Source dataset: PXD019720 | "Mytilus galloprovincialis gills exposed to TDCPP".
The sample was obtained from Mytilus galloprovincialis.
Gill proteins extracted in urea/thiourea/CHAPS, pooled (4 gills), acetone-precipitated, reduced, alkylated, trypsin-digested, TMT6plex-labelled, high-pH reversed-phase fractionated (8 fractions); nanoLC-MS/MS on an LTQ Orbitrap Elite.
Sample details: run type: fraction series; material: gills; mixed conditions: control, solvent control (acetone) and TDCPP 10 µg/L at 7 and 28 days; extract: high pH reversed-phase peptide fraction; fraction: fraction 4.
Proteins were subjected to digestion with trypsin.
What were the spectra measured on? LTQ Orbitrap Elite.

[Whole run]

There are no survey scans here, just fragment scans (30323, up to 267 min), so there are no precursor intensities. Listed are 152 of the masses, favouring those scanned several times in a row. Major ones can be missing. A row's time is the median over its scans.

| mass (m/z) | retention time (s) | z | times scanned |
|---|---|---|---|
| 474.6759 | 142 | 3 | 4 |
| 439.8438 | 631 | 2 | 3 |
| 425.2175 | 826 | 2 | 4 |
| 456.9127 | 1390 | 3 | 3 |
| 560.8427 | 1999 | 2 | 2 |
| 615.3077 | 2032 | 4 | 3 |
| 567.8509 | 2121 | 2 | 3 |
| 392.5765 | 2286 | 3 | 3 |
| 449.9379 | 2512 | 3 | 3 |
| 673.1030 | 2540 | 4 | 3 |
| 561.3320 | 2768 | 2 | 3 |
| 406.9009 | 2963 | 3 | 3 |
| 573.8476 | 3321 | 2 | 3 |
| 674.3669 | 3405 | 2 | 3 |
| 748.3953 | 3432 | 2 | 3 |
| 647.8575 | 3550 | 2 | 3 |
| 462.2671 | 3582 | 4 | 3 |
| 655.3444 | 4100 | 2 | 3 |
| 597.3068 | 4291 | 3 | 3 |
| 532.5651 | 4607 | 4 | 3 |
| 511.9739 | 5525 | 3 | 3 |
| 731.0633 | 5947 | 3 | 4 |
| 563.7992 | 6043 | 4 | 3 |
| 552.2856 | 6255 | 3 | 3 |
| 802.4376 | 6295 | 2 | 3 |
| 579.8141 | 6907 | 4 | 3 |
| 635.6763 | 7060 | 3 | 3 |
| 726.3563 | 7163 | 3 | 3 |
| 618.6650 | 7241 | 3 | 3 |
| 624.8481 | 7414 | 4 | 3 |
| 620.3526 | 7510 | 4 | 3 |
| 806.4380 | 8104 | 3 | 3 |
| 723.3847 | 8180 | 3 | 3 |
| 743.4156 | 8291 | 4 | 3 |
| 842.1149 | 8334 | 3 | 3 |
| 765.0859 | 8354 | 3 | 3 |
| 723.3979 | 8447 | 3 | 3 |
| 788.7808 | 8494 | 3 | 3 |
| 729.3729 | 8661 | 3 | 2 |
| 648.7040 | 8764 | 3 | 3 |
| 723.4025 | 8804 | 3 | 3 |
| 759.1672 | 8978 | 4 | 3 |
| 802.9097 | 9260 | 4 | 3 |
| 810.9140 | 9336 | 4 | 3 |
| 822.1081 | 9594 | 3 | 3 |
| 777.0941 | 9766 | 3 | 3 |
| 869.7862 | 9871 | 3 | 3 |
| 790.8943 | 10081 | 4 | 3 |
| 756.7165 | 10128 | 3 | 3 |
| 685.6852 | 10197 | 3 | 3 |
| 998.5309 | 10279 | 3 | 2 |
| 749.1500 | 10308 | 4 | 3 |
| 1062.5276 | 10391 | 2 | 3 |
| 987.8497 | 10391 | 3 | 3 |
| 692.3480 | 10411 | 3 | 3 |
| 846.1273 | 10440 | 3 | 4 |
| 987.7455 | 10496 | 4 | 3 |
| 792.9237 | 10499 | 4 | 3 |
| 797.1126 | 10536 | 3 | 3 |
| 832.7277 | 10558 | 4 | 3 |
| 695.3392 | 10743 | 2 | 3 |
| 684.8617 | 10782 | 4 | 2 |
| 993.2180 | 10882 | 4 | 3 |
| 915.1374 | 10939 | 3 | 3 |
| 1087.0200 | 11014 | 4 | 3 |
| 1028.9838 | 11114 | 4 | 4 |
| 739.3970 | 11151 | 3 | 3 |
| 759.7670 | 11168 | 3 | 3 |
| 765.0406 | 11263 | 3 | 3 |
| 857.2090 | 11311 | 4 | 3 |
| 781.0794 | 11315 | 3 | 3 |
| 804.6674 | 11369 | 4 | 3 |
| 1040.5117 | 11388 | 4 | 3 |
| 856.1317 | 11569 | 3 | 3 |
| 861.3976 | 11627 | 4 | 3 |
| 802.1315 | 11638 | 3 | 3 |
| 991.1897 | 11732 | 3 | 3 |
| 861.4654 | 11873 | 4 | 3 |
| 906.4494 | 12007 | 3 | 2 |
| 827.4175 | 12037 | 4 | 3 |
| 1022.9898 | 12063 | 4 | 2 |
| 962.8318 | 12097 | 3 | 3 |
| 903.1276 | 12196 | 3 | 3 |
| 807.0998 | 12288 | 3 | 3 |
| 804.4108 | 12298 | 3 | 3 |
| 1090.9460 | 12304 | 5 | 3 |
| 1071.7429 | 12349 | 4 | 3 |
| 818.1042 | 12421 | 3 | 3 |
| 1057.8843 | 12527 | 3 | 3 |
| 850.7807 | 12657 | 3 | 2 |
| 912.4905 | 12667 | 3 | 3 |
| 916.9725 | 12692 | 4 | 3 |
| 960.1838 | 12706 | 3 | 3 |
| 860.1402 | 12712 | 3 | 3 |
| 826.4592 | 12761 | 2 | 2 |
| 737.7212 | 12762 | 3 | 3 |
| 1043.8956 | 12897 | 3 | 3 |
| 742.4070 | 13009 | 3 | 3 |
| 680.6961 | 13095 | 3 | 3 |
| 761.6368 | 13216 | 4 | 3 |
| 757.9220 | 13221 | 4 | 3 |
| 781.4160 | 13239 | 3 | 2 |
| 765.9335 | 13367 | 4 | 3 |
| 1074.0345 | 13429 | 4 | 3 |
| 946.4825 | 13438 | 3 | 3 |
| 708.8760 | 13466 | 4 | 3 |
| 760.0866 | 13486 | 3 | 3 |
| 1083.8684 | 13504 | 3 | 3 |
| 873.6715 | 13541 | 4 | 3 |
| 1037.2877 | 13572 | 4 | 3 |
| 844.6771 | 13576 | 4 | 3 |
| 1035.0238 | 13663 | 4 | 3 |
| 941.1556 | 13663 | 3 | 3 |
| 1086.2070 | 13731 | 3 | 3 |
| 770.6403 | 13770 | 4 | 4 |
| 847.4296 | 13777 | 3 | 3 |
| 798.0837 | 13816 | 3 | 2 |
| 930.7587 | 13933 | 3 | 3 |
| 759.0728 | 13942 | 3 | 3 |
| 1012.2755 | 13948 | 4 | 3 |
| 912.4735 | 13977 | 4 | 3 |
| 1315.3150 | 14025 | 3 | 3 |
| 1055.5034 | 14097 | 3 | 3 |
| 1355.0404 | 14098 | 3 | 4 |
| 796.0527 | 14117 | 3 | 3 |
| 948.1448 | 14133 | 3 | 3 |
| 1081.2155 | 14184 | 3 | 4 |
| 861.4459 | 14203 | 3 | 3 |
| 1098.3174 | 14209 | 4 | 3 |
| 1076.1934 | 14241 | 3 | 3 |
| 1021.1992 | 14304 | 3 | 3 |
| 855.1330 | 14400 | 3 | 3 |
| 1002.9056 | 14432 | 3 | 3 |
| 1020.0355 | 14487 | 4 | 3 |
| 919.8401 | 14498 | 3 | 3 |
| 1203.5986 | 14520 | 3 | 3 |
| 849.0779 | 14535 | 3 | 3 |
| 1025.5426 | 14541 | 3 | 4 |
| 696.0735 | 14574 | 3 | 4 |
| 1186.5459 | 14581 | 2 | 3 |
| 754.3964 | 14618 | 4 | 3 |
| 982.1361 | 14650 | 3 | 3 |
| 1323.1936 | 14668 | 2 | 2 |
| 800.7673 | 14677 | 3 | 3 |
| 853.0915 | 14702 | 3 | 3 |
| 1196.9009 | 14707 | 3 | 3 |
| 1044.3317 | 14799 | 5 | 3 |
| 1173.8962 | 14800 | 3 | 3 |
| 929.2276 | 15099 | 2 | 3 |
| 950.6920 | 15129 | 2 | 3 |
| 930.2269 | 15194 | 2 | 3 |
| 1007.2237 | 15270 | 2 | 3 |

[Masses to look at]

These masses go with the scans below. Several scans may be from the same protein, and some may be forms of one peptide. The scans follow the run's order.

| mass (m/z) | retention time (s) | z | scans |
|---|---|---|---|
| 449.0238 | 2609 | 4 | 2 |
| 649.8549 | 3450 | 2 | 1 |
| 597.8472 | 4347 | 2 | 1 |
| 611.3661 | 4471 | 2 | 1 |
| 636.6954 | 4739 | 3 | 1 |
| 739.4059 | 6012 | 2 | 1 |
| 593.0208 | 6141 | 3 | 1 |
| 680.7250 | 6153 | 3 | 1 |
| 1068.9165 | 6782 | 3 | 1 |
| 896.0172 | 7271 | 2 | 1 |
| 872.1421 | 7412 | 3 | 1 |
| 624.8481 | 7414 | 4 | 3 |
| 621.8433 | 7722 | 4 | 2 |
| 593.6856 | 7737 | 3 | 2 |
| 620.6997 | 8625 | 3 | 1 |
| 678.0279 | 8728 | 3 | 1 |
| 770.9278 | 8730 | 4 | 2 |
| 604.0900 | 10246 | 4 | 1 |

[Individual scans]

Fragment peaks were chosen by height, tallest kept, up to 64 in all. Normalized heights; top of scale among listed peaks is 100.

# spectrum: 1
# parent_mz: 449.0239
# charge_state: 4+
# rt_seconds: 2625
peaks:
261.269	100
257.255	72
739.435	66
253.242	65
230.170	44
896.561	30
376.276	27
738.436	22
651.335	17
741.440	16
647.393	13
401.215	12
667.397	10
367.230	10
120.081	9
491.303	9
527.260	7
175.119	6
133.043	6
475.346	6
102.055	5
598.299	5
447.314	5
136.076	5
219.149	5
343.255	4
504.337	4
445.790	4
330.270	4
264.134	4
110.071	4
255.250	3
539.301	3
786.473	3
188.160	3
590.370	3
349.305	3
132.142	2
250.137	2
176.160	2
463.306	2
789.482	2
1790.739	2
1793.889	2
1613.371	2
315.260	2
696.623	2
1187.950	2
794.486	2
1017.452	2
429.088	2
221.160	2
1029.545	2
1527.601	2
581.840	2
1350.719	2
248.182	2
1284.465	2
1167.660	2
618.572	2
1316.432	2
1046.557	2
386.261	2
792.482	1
First choice: no reliable match

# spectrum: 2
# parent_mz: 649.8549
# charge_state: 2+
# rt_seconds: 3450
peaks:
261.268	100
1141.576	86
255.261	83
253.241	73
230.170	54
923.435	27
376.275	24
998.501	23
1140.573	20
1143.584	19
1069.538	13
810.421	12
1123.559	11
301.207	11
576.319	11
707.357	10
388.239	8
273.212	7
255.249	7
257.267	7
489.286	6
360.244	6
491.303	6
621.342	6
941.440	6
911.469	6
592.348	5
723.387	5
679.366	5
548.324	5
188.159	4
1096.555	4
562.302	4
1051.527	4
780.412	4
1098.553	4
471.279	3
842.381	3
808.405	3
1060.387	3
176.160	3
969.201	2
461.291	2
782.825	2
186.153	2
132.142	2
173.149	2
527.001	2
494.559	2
First choice: [TMT6plex]-ASTSMTDK[TMT6plex] [very high, 99%]
From: protein-tyrosine-phosphatase (MGAL_10B063198, A0A8B6H169)
Peak annotations:
376.275	y1 +K[TMT6plex]
491.303	y2 +D
592.348	y3 +T
723.387	y4 +M
810.421	y5 +S
911.469	y6 +T
998.501	y7 +S
301.207	b1 +[TMT6plex]-A
388.239	b2 +S
489.286	b3 +T
576.319	b4 +S
707.357	b5 +M
808.405	b6 +T
923.435	b7 +D
471.279	b3-H2O
273.212	a1
360.244	a2
461.291	a3
548.324	a4
679.366	a5
780.412	a6
230.170	whole tag

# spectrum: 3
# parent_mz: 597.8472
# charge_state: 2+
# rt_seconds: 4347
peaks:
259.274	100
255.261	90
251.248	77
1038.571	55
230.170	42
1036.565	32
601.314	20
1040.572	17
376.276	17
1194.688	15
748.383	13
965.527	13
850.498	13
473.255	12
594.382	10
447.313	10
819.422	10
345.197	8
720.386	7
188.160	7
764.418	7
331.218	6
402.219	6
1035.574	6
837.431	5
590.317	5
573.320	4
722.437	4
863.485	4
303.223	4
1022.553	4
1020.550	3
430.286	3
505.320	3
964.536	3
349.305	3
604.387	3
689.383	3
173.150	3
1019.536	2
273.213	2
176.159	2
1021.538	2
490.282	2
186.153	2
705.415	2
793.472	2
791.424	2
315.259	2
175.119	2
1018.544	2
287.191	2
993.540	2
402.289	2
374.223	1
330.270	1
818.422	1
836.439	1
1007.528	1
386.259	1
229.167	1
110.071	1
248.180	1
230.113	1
First choice: [TMT6plex]-DGAQFAK[TMT6plex] [very high, 99%]
From: Fructose-bisphosphate aldolase (MGAL_10B028849, A0A8B6BVI8)
Peak annotations:
376.276	y1 +K[TMT6plex]
447.313	y2 +A
594.382	y3 +F
722.437	y4 +Q
793.472	y5 +A
850.498	y6 +G
345.197	b1 +[TMT6plex]-D
402.219	b2 +G
473.255	b3 +A
601.314	b4 +Q
748.383	b5 +F
819.422	b6 +A
430.286	y2-NH3
705.415	y4-NH3
374.223	a2
573.320	a4
720.386	a5
791.424	a6
1194.688	precursor
230.170	whole tag

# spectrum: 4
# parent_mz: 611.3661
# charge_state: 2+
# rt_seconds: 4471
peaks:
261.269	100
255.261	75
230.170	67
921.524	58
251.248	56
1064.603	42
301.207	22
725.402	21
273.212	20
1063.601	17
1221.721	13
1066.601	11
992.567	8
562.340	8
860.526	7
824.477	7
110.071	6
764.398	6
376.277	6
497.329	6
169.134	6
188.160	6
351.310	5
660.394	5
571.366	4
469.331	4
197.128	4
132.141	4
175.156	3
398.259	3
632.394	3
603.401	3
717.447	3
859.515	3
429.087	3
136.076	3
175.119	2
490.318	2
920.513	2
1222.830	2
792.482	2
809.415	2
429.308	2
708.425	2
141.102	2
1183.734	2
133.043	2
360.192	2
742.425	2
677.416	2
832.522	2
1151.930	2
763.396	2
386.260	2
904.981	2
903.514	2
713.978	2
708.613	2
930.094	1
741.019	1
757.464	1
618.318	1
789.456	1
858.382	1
First choice: not identified

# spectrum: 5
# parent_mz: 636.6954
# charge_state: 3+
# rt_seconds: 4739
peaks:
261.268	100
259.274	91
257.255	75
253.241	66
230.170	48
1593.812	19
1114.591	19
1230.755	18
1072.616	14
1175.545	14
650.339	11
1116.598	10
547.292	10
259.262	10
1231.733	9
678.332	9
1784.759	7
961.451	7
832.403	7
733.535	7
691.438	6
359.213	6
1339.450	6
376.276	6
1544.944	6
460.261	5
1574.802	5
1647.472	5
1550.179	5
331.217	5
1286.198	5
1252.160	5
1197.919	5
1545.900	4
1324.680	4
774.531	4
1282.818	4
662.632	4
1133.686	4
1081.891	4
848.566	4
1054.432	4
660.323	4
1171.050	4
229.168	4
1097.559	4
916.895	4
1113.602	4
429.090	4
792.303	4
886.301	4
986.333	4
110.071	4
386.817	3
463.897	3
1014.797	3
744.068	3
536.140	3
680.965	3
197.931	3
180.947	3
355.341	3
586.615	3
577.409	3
First choice: [TMT6plex]-ETSMPGEVDK[TMT6plex]K[TMT6plex] [high, 90%]
From: Lissencephaly-1 homolog (MGAL_10B066324, A0A8B6GU85)
Peak annotations:
376.276	y1 +K[TMT6plex]
733.535	y2 +K[TMT6plex]
848.566	y3 +D
1133.686	y6 +GEV
1230.755	y7 +P
359.213	b1 +[TMT6plex]-E
460.261	b2 +T
547.292	b3 +S
678.332	b4 +M
832.403	b6 +PG
961.451	b7 +E
1175.545	b9 +VD
660.323	b4-H2O
331.217	a1
650.339	a4
230.170	whole tag

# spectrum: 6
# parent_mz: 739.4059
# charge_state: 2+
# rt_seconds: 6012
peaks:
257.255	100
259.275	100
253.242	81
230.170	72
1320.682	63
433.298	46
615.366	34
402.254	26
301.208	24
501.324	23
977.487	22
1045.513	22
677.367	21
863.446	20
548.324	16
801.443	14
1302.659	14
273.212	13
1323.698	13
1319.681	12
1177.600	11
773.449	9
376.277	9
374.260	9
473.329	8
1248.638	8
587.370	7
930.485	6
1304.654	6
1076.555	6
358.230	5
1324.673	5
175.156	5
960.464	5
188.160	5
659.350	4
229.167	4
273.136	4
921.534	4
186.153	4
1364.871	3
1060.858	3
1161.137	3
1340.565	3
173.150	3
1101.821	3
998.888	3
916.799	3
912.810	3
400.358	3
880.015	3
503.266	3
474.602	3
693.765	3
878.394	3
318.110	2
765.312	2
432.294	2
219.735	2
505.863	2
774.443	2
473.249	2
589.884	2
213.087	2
First choice: [TMT6plex]-ATVNWEDGK[TMT6plex] [very high, 99%]
From: Lipocalin/cytosolic fatty-acid binding domain-containing protein (MGAL_10B027096, A0A8B6F9U2)
Peak annotations:
376.277	y1 +K[TMT6plex]
433.298	y2 +G
548.324	y3 +D
677.367	y4 +E
863.446	y5 +W
977.487	y6 +N
1076.555	y7 +V
1177.600	y8 +T
301.208	b1 +[TMT6plex]-A
402.254	b2 +T
501.324	b3 +V
615.366	b4 +N
801.443	b5 +W
930.485	b6 +E
1045.513	b7 +D
659.350	y4-H2O
960.464	y6-NH3
273.212	a1
374.260	a2
473.329	a3
587.370	a4
773.449	a5
230.170	whole tag

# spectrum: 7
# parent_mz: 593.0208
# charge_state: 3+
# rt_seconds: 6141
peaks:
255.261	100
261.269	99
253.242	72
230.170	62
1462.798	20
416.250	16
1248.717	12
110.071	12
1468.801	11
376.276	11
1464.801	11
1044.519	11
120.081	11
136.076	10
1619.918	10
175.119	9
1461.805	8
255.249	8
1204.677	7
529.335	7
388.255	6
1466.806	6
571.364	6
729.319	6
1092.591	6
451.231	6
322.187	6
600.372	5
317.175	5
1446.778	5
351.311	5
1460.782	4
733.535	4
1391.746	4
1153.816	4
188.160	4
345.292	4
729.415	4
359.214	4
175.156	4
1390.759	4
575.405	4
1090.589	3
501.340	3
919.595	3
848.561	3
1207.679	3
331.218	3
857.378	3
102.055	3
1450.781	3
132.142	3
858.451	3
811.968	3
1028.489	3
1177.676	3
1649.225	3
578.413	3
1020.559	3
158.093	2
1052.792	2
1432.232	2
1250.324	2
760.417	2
First choice: [TMT6plex]-WIAEEADK[TMT6plex]K[TMT6plex] [high, 90%]
From: Tropomyosin (P91958)
Peak annotations:
376.276	y1 +K[TMT6plex]
733.535	y2 +K[TMT6plex]
848.561	y3 +D
919.595	y4 +A
1177.676	y6 +EE
1248.717	y7 +A
416.250	b1 +[TMT6plex]-W
529.335	b2 +I
600.372	b3 +A
729.415	b4 +E
858.451	b5 +E
1044.519	b7 +AD
388.255	a1
501.340	a2
102.055	Imm-E
230.170	whole tag

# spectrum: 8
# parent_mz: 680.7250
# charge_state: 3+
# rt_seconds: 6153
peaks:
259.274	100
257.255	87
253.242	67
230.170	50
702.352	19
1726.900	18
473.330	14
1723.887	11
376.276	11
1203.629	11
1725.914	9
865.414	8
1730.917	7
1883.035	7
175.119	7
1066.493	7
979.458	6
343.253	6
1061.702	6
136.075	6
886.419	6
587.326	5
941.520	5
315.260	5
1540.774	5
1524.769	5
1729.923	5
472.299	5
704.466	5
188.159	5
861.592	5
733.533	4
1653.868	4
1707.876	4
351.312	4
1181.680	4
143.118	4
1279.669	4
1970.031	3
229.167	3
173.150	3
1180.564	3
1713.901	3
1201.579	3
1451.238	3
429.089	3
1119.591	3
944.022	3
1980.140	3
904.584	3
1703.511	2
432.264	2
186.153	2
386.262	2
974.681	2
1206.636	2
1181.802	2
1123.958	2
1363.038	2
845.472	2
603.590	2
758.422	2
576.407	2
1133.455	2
First choice: [TMT6plex]-IEDDYNSLQK[TMT6plex]K[TMT6plex] [very high, 99%]
From: Tropomyosin (P91958)
Peak annotations:
376.276	y1 +K[TMT6plex]
733.533	y2 +K[TMT6plex]
861.592	y3 +Q
974.681	y4 +L
1061.702	y5 +S
343.253	b1 +[TMT6plex]-I
472.299	b2 +E
587.326	b3 +D
702.352	b4 +D
865.414	b5 +Y
979.458	b6 +N
1066.493	b7 +S
315.260	a1
136.075	Imm-Y
230.170	whole tag

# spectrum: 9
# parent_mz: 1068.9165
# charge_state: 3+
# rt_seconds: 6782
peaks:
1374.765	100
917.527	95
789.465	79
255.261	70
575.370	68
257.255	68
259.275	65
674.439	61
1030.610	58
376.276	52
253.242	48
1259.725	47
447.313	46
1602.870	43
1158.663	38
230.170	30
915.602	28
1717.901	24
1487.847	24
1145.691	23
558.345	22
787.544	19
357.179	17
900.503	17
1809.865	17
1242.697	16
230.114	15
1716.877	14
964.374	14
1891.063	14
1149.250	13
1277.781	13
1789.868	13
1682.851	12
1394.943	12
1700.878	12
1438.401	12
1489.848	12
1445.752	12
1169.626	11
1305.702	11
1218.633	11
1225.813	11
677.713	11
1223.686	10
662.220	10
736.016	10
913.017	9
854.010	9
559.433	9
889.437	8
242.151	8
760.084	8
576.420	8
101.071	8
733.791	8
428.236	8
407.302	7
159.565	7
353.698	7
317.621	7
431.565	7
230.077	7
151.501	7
First choice: [TMT6plex]-K[TMT6plex]SIQTENDLDNTQTQLQDVQAK[TMT6plex] [very high, 99%]
From: Tropomyosin (P91958)
Peak annotations:
376.276	y1 +K[TMT6plex]
447.313	y2 +A
575.370	y3 +Q
674.439	y4 +V
789.465	y5 +D
917.527	y6 +Q
1030.610	y7 +L
1158.663	y8 +Q
1717.901	y13
787.544	b3 +[TMT6plex]-K[TMT6plex]SI
915.602	b4 +Q
1145.691	b6 +TE
1259.725	b7 +N
1374.765	b8 +D
1487.847	b9 +L
1602.870	b10 +D
558.345	y3-NH3
900.503	y6-NH3
1700.878	y13-NH3
1242.697	b7-NH3
559.433	a1
230.077	int(ND)
230.114	int(QT)
242.151	int(IQ)
357.179	int(LQD)
101.071	Imm-Q
230.170	whole tag

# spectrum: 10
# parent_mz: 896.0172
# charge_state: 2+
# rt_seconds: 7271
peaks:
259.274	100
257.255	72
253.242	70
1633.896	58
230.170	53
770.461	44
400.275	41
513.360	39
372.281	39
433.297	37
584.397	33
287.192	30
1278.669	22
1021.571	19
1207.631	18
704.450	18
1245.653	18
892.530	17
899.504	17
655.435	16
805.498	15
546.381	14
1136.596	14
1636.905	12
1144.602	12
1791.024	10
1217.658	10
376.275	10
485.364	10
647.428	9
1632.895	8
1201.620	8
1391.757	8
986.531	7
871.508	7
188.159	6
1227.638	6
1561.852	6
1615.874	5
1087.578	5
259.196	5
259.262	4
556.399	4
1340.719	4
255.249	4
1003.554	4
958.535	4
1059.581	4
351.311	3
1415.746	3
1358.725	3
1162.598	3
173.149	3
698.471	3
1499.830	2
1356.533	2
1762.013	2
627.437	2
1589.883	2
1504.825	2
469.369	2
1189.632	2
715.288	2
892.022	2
First choice: unassigned

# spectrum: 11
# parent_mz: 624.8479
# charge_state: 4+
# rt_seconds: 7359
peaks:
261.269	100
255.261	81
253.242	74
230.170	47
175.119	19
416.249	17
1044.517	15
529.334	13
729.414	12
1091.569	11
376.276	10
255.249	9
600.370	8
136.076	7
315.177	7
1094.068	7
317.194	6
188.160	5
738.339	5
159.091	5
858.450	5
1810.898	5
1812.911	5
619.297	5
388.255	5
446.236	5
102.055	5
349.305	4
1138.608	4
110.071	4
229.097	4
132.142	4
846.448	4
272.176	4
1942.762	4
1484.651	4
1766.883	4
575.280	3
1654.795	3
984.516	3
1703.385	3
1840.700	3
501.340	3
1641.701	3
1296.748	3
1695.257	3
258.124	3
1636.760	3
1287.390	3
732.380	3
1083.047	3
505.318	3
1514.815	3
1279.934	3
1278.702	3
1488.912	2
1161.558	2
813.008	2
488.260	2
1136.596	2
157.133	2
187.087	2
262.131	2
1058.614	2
Relative to scan 7, the neutral mass is about 719.32 Da heavier. Shared peaks include that scan's b1, b2, b3, b4, b5 and b7.
First choice: [TMT6plex]-WIAEEADK[TMT6plex]K[TMT6plex]YEEAAR [very high, 99%]
From: Tropomyosin (P91958)
Peak annotations:
175.119	y1 +R
317.194	y3 +AA
446.236	y4 +E
575.280	y5 +E
738.339	y6 +Y
416.249	b1 +[TMT6plex]-W
529.334	b2 +I
600.370	b3 +A
729.414	b4 +E
858.450	b5 +E
1044.517	b7 +AD
388.255	a1
501.340	a2
102.055	Imm-E
136.076	Imm-Y
159.091	Imm-W
230.170	whole tag

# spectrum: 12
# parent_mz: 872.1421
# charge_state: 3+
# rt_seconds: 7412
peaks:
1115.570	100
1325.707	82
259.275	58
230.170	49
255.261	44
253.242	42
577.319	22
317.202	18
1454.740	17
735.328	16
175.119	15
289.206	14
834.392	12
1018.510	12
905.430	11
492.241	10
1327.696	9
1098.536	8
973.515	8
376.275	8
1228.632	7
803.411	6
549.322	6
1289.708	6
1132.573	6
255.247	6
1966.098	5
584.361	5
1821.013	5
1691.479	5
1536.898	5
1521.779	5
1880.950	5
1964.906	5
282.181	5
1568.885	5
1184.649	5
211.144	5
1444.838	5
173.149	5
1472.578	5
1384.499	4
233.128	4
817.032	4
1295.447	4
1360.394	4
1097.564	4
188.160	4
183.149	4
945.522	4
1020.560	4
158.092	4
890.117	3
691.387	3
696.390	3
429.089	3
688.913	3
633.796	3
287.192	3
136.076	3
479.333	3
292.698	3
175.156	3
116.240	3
First choice: [TMT6plex]-SPYPEK[TMT6plex]EPLPLAVGGESTER [very high, 99%]
From: Dynein heavy chain, axonemal (MGAL_10B040134, A0A8B6GK18)
Peak annotations:
175.119	y1 +R
492.241	y4 +STE
735.328	y7 +GGE
834.392	y8 +V
905.430	y9 +A
1018.510	y10 +L
1115.570	y11 +P
1228.632	y12 +L
1325.707	y13 +P
1454.740	y14 +E
317.202	b1 +[TMT6plex]-S
577.319	b3 +PY
803.411	b5 +PE
1289.708	b7 +K[TMT6plex]E
158.092	y1-NH3
1097.564	y11-H2O
1098.536	y11-NH3
289.206	a1
549.322	a3
183.149	int(PL-CO)
211.144	int(PL)
282.181	int(PLA)
584.361	int(PEK[TMT6plex])
973.515	int(PYPEK[TMT6plex]E)
136.076	Imm-Y
230.170	whole tag

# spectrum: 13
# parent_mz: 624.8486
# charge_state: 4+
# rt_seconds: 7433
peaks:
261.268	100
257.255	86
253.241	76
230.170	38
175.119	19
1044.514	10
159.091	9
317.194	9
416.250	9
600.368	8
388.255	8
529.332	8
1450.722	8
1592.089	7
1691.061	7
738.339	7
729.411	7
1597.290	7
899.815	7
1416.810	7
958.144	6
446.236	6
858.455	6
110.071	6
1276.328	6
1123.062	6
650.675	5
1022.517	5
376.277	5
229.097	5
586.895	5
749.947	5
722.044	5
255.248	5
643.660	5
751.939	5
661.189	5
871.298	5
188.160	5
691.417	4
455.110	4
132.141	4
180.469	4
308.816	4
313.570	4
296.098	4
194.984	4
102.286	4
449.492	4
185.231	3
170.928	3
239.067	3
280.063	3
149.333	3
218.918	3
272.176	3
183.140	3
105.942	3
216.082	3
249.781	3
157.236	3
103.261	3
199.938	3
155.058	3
Same precursor as scan 11. Recurring here: scan 11's b3, b4, b5, b7, y1, y3, y4 and y6.
First choice: [TMT6plex]-WIAEEADK[TMT6plex]K[TMT6plex]YEEAAR [very high, 99%]
From: Tropomyosin (P91958)
Peak annotations:
175.119	y1 +R
317.194	y3 +AA
446.236	y4 +E
738.339	y6 +YE
416.250	b1 +[TMT6plex]-W
529.332	b2 +I
600.368	b3 +A
729.411	b4 +E
858.455	b5 +E
1044.514	b7 +AD
388.255	a1
159.091	Imm-W
230.170	whole tag

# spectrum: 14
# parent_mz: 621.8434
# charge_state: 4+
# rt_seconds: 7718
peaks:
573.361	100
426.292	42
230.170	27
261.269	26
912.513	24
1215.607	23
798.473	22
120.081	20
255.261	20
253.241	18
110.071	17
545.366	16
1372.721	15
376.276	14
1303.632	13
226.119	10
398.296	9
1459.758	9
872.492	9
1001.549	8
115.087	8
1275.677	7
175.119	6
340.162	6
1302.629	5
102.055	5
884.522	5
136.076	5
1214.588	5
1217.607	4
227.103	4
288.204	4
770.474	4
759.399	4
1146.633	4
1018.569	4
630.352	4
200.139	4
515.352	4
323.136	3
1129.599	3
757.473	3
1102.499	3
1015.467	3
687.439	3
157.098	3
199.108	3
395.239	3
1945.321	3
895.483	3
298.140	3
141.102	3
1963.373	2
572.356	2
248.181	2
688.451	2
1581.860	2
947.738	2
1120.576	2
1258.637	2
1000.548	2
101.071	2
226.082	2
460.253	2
First choice: [TMT6plex]-PVFPQNLSPEQEDELRK[TMT6plex] [very high, 99%]
From: Fructose-bisphosphate aldolase (MGAL_10B028849, A0A8B6BVI8)
Peak annotations:
376.276	y1 +K[TMT6plex]
1018.569	y6
1146.633	y7 +Q
1275.677	y8 +E
1372.721	y9 +P
1459.758	y10 +S
426.292	b2 +[TMT6plex]-PV
573.361	b3 +F
798.473	b5 +PQ
912.513	b6 +N
515.352	y2-NH3
757.473	y4-NH3
1001.549	y6-NH3
1129.599	y7-NH3
1258.637	y8-NH3
895.483	b6-NH3
398.296	a2
545.366	a3
770.474	a5
884.522	a6
199.108	int(PE-CO)
226.119	int(PQ)
227.103	int(PE)
340.162	int(PQN)
101.071	Imm-Q
102.055	Imm-E
120.081	Imm-F
230.170	whole tag

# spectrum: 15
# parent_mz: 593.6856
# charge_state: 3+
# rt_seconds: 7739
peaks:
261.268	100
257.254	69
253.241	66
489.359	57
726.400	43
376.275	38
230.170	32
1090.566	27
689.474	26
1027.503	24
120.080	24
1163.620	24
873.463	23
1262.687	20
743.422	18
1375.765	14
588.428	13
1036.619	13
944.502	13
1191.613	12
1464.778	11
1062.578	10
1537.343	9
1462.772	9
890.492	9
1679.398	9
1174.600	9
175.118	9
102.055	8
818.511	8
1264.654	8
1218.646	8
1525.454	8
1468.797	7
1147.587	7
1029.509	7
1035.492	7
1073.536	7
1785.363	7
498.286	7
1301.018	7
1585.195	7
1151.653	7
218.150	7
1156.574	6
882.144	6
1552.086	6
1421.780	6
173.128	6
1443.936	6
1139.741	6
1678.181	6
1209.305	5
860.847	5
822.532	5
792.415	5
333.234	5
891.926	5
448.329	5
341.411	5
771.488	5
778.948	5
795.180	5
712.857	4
First choice: [TMT6plex]-ERIDFAETVLK[TMT6plex] [high, 95%]
From: Myosin I (MGAL_10B069192, A0A8B6C3L8)
Peak annotations:
376.275	y1 +K[TMT6plex]
489.359	y2 +L
588.428	y3 +V
689.474	y4 +T
818.511	y5 +E
1036.619	y7 +FA
1151.653	y8 +D
743.422	b4
890.492	b5 +F
1090.566	b7 +AE
1191.613	b8 +T
498.286	b2-NH3
726.400	b4-NH3
873.463	b5-NH3
944.502	b6-NH3
1073.536	b7-NH3
1174.600	b8-NH3
1062.578	a7
1163.620	a8
102.055	Imm-E
120.080	Imm-F
230.170	whole tag

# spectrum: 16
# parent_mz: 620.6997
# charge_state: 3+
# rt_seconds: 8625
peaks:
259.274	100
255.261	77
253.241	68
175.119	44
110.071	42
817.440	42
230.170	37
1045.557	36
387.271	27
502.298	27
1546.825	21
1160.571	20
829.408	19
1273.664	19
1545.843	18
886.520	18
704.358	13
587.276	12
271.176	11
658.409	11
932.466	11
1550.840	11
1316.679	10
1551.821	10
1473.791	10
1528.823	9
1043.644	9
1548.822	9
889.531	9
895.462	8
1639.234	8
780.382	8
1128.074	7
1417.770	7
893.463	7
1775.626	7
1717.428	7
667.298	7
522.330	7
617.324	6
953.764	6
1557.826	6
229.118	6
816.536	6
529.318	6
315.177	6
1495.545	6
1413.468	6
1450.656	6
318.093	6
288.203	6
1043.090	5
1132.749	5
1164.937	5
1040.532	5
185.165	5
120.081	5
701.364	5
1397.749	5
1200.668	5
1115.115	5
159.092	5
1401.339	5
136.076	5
First choice: [TMT6plex]-K[TMT6plex]LDLDLSDDVIR [very high, 99%]
From: CH-like domain-containing protein (AM593_06359, A0A409V6D6)
Peak annotations:
175.119	y1 +R
288.203	y2 +I
387.271	y3 +V
502.298	y4 +D
617.324	y5 +D
704.358	y6 +S
817.440	y7 +L
932.466	y8 +D
1045.557	y9 +L
1160.571	y10 +D
1273.664	y11 +L
1043.644	b5
522.330	b5 2+
271.176	y2-NH3
318.093	int(SDD)
230.170	whole tag

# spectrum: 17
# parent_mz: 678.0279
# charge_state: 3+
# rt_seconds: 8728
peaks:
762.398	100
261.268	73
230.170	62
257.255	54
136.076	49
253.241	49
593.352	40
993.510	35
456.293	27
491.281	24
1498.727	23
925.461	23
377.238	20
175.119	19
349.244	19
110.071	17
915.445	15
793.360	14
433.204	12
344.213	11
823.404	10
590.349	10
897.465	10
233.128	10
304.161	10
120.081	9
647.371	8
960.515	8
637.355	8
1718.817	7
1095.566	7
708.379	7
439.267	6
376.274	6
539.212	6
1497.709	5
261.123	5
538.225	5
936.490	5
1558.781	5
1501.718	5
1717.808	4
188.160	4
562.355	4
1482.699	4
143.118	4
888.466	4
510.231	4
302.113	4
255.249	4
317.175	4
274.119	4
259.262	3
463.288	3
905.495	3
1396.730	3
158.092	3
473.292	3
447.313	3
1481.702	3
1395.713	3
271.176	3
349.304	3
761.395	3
First choice: [TMT6plex]-NFVGDYIGLDDHPALR as its M+1 isotope [high, 90%]
From: Myosin I (MGAL_10B069192, A0A8B6C3L8)
Peak annotations:
175.119	y1 +R
456.293	y4 +PAL
593.352	y5 +H
708.379	y6 +D
823.404	y7 +D
936.490	y8 +L
993.510	y9 +G
344.213	b1 +[TMT6plex]-N
491.281	b2 +F
590.349	b3 +V
647.371	b4 +G
762.398	b5 +D
925.461	b6 +Y
1095.566	b8 +IG
158.092	y1-NH3
271.176	y2-NH3
439.267	y4-NH3
463.288	a2
562.355	a3
897.465	a6
110.071	Imm-H
120.081	Imm-F
136.076	Imm-Y
230.170	whole tag

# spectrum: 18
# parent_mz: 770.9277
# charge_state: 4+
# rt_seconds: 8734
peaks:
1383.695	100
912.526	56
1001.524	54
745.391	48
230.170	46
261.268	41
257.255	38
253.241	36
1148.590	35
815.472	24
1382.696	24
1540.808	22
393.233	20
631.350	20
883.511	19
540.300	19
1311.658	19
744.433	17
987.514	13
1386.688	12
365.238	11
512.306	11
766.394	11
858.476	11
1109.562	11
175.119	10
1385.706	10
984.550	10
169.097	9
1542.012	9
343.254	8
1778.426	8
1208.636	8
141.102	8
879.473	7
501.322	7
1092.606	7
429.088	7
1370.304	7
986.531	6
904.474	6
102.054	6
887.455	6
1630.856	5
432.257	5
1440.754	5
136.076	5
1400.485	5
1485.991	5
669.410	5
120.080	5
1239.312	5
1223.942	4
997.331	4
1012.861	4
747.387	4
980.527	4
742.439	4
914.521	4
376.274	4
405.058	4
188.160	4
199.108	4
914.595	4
First choice: [TMT6plex]-IASEDIETPK[TMT6plex]VDVDPTPALTVQQR [high, 90%]
From: protein-tyrosine-phosphatase (MGAL_10B063198, A0A8B6H169)
Peak annotations:
175.119	y1 +R
631.350	y5
744.433	y6 +L
815.472	y7 +A
912.526	y8 +P
343.254	b1 +[TMT6plex]-I
501.322	b3 +AS
745.391	b5 +ED
858.476	b6 +I
987.514	b7 +E
1092.606	y10-H2O
1208.636	y11-NH3
669.410	int(PK[TMT6plex]VD)
883.511	int(PK[TMT6plex]VDVD)
102.054	Imm-E
230.170	whole tag
Probably co-isolated: [TMT6plex]-YFPEITEVASR, 2+, precursor 770.91. Ions: y4 432.257, b2 540.300, b4 766.394, b5 879.473, y8 904.474, b6 980.527, y9 1001.524, b7 1109.562, y10 1148.590

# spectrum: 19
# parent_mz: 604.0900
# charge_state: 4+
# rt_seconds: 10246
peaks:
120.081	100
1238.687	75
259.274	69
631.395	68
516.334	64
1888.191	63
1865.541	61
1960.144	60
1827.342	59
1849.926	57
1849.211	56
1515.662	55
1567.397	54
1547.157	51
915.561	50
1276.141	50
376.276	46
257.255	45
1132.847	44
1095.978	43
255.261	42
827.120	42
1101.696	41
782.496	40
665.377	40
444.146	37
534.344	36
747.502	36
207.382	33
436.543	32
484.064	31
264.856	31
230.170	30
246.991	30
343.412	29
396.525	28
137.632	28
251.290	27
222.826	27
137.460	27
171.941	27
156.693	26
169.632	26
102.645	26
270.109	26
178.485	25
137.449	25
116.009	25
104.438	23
First choice: unknown

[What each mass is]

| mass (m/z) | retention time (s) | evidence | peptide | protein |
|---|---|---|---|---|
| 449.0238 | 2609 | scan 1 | unknown | - |
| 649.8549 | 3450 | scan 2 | [TMT6plex]-ASTSMTDK[TMT6plex] | protein-tyrosine-phosphatase (A0A8B6H169) |
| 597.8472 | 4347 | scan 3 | [TMT6plex]-DGAQFAK[TMT6plex] | Fructose-bisphosphate aldolase (A0A8B6BVI8) |
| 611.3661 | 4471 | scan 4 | unknown | - |
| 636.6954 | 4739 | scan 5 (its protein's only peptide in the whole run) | [TMT6plex]-ETSMPGEVDK[TMT6plex]K[TMT6plex] | Lissencephaly-1 homolog (A0A8B6GU85) (rests on one peptide) |
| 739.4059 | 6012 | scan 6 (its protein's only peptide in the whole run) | [TMT6plex]-ATVNWEDGK[TMT6plex] | Lipocalin/cytosolic fatty-acid binding domain-containing protein (A0A8B6F9U2) (rests on one peptide) |
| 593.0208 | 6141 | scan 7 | [TMT6plex]-WIAEEADK[TMT6plex]K[TMT6plex] | Tropomyosin (P91958) |
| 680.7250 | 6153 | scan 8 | [TMT6plex]-IEDDYNSLQK[TMT6plex]K[TMT6plex] | Tropomyosin (P91958) |
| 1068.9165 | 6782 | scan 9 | [TMT6plex]-K[TMT6plex]SIQTENDLDNTQTQLQDVQAK[TMT6plex] | Tropomyosin (P91958) |
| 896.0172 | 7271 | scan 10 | unknown | - |
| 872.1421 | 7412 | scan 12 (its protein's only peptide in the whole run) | [TMT6plex]-SPYPEK[TMT6plex]EPLPLAVGGESTER | Dynein heavy chain, axonemal (A0A8B6GK18) (rests on one peptide) |
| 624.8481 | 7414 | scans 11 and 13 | [TMT6plex]-WIAEEADK[TMT6plex]K[TMT6plex]YEEAAR | Tropomyosin (P91958) |
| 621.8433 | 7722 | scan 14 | [TMT6plex]-PVFPQNLSPEQEDELRK[TMT6plex] | Fructose-bisphosphate aldolase (A0A8B6BVI8) |
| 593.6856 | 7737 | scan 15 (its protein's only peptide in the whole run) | [TMT6plex]-ERIDFAETVLK[TMT6plex] | Myosin I (A0A8B6C3L8) (rests on one peptide) |
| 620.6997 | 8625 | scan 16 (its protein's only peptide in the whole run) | [TMT6plex]-K[TMT6plex]LDLDLSDDVIR | CH-like domain-containing protein (A0A409V6D6) (rests on one peptide) |
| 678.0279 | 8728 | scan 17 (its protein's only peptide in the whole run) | [TMT6plex]-NFVGDYIGLDDHPALR as its M+1 isotope | Myosin I (A0A8B6C3L8) (rests on one peptide) |
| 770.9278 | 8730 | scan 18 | [TMT6plex]-IASEDIETPK[TMT6plex]VDVDPTPALTVQQR | protein-tyrosine-phosphatase (A0A8B6H169) |
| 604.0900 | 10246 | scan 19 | unknown | - |

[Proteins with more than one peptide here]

- Scans 2 and 18: 2 peptides of protein-tyrosine-phosphatase (MGAL_10B063198, A0A8B6H169). These scans cover residues 417-440 and 723-730 of its 799 residues.
- Scans 3 and 14: 2 peptides of Fructose-bisphosphate aldolase (MGAL_10B028849, A0A8B6BVI8). These scans cover residues 4-20 and 143-149 of its 365 residues.
- Scans 7, 8, 9, 11 and 13: 4 peptides of Tropomyosin (P91958). These scans cover residues 39-70 and 153-167 of its 284 residues.
- Scans 15 and 17: 2 peptides of Myosin I (MGAL_10B069192, A0A8B6C3L8). These scans cover residues 751-766 and 773-783 of its 1119 residues.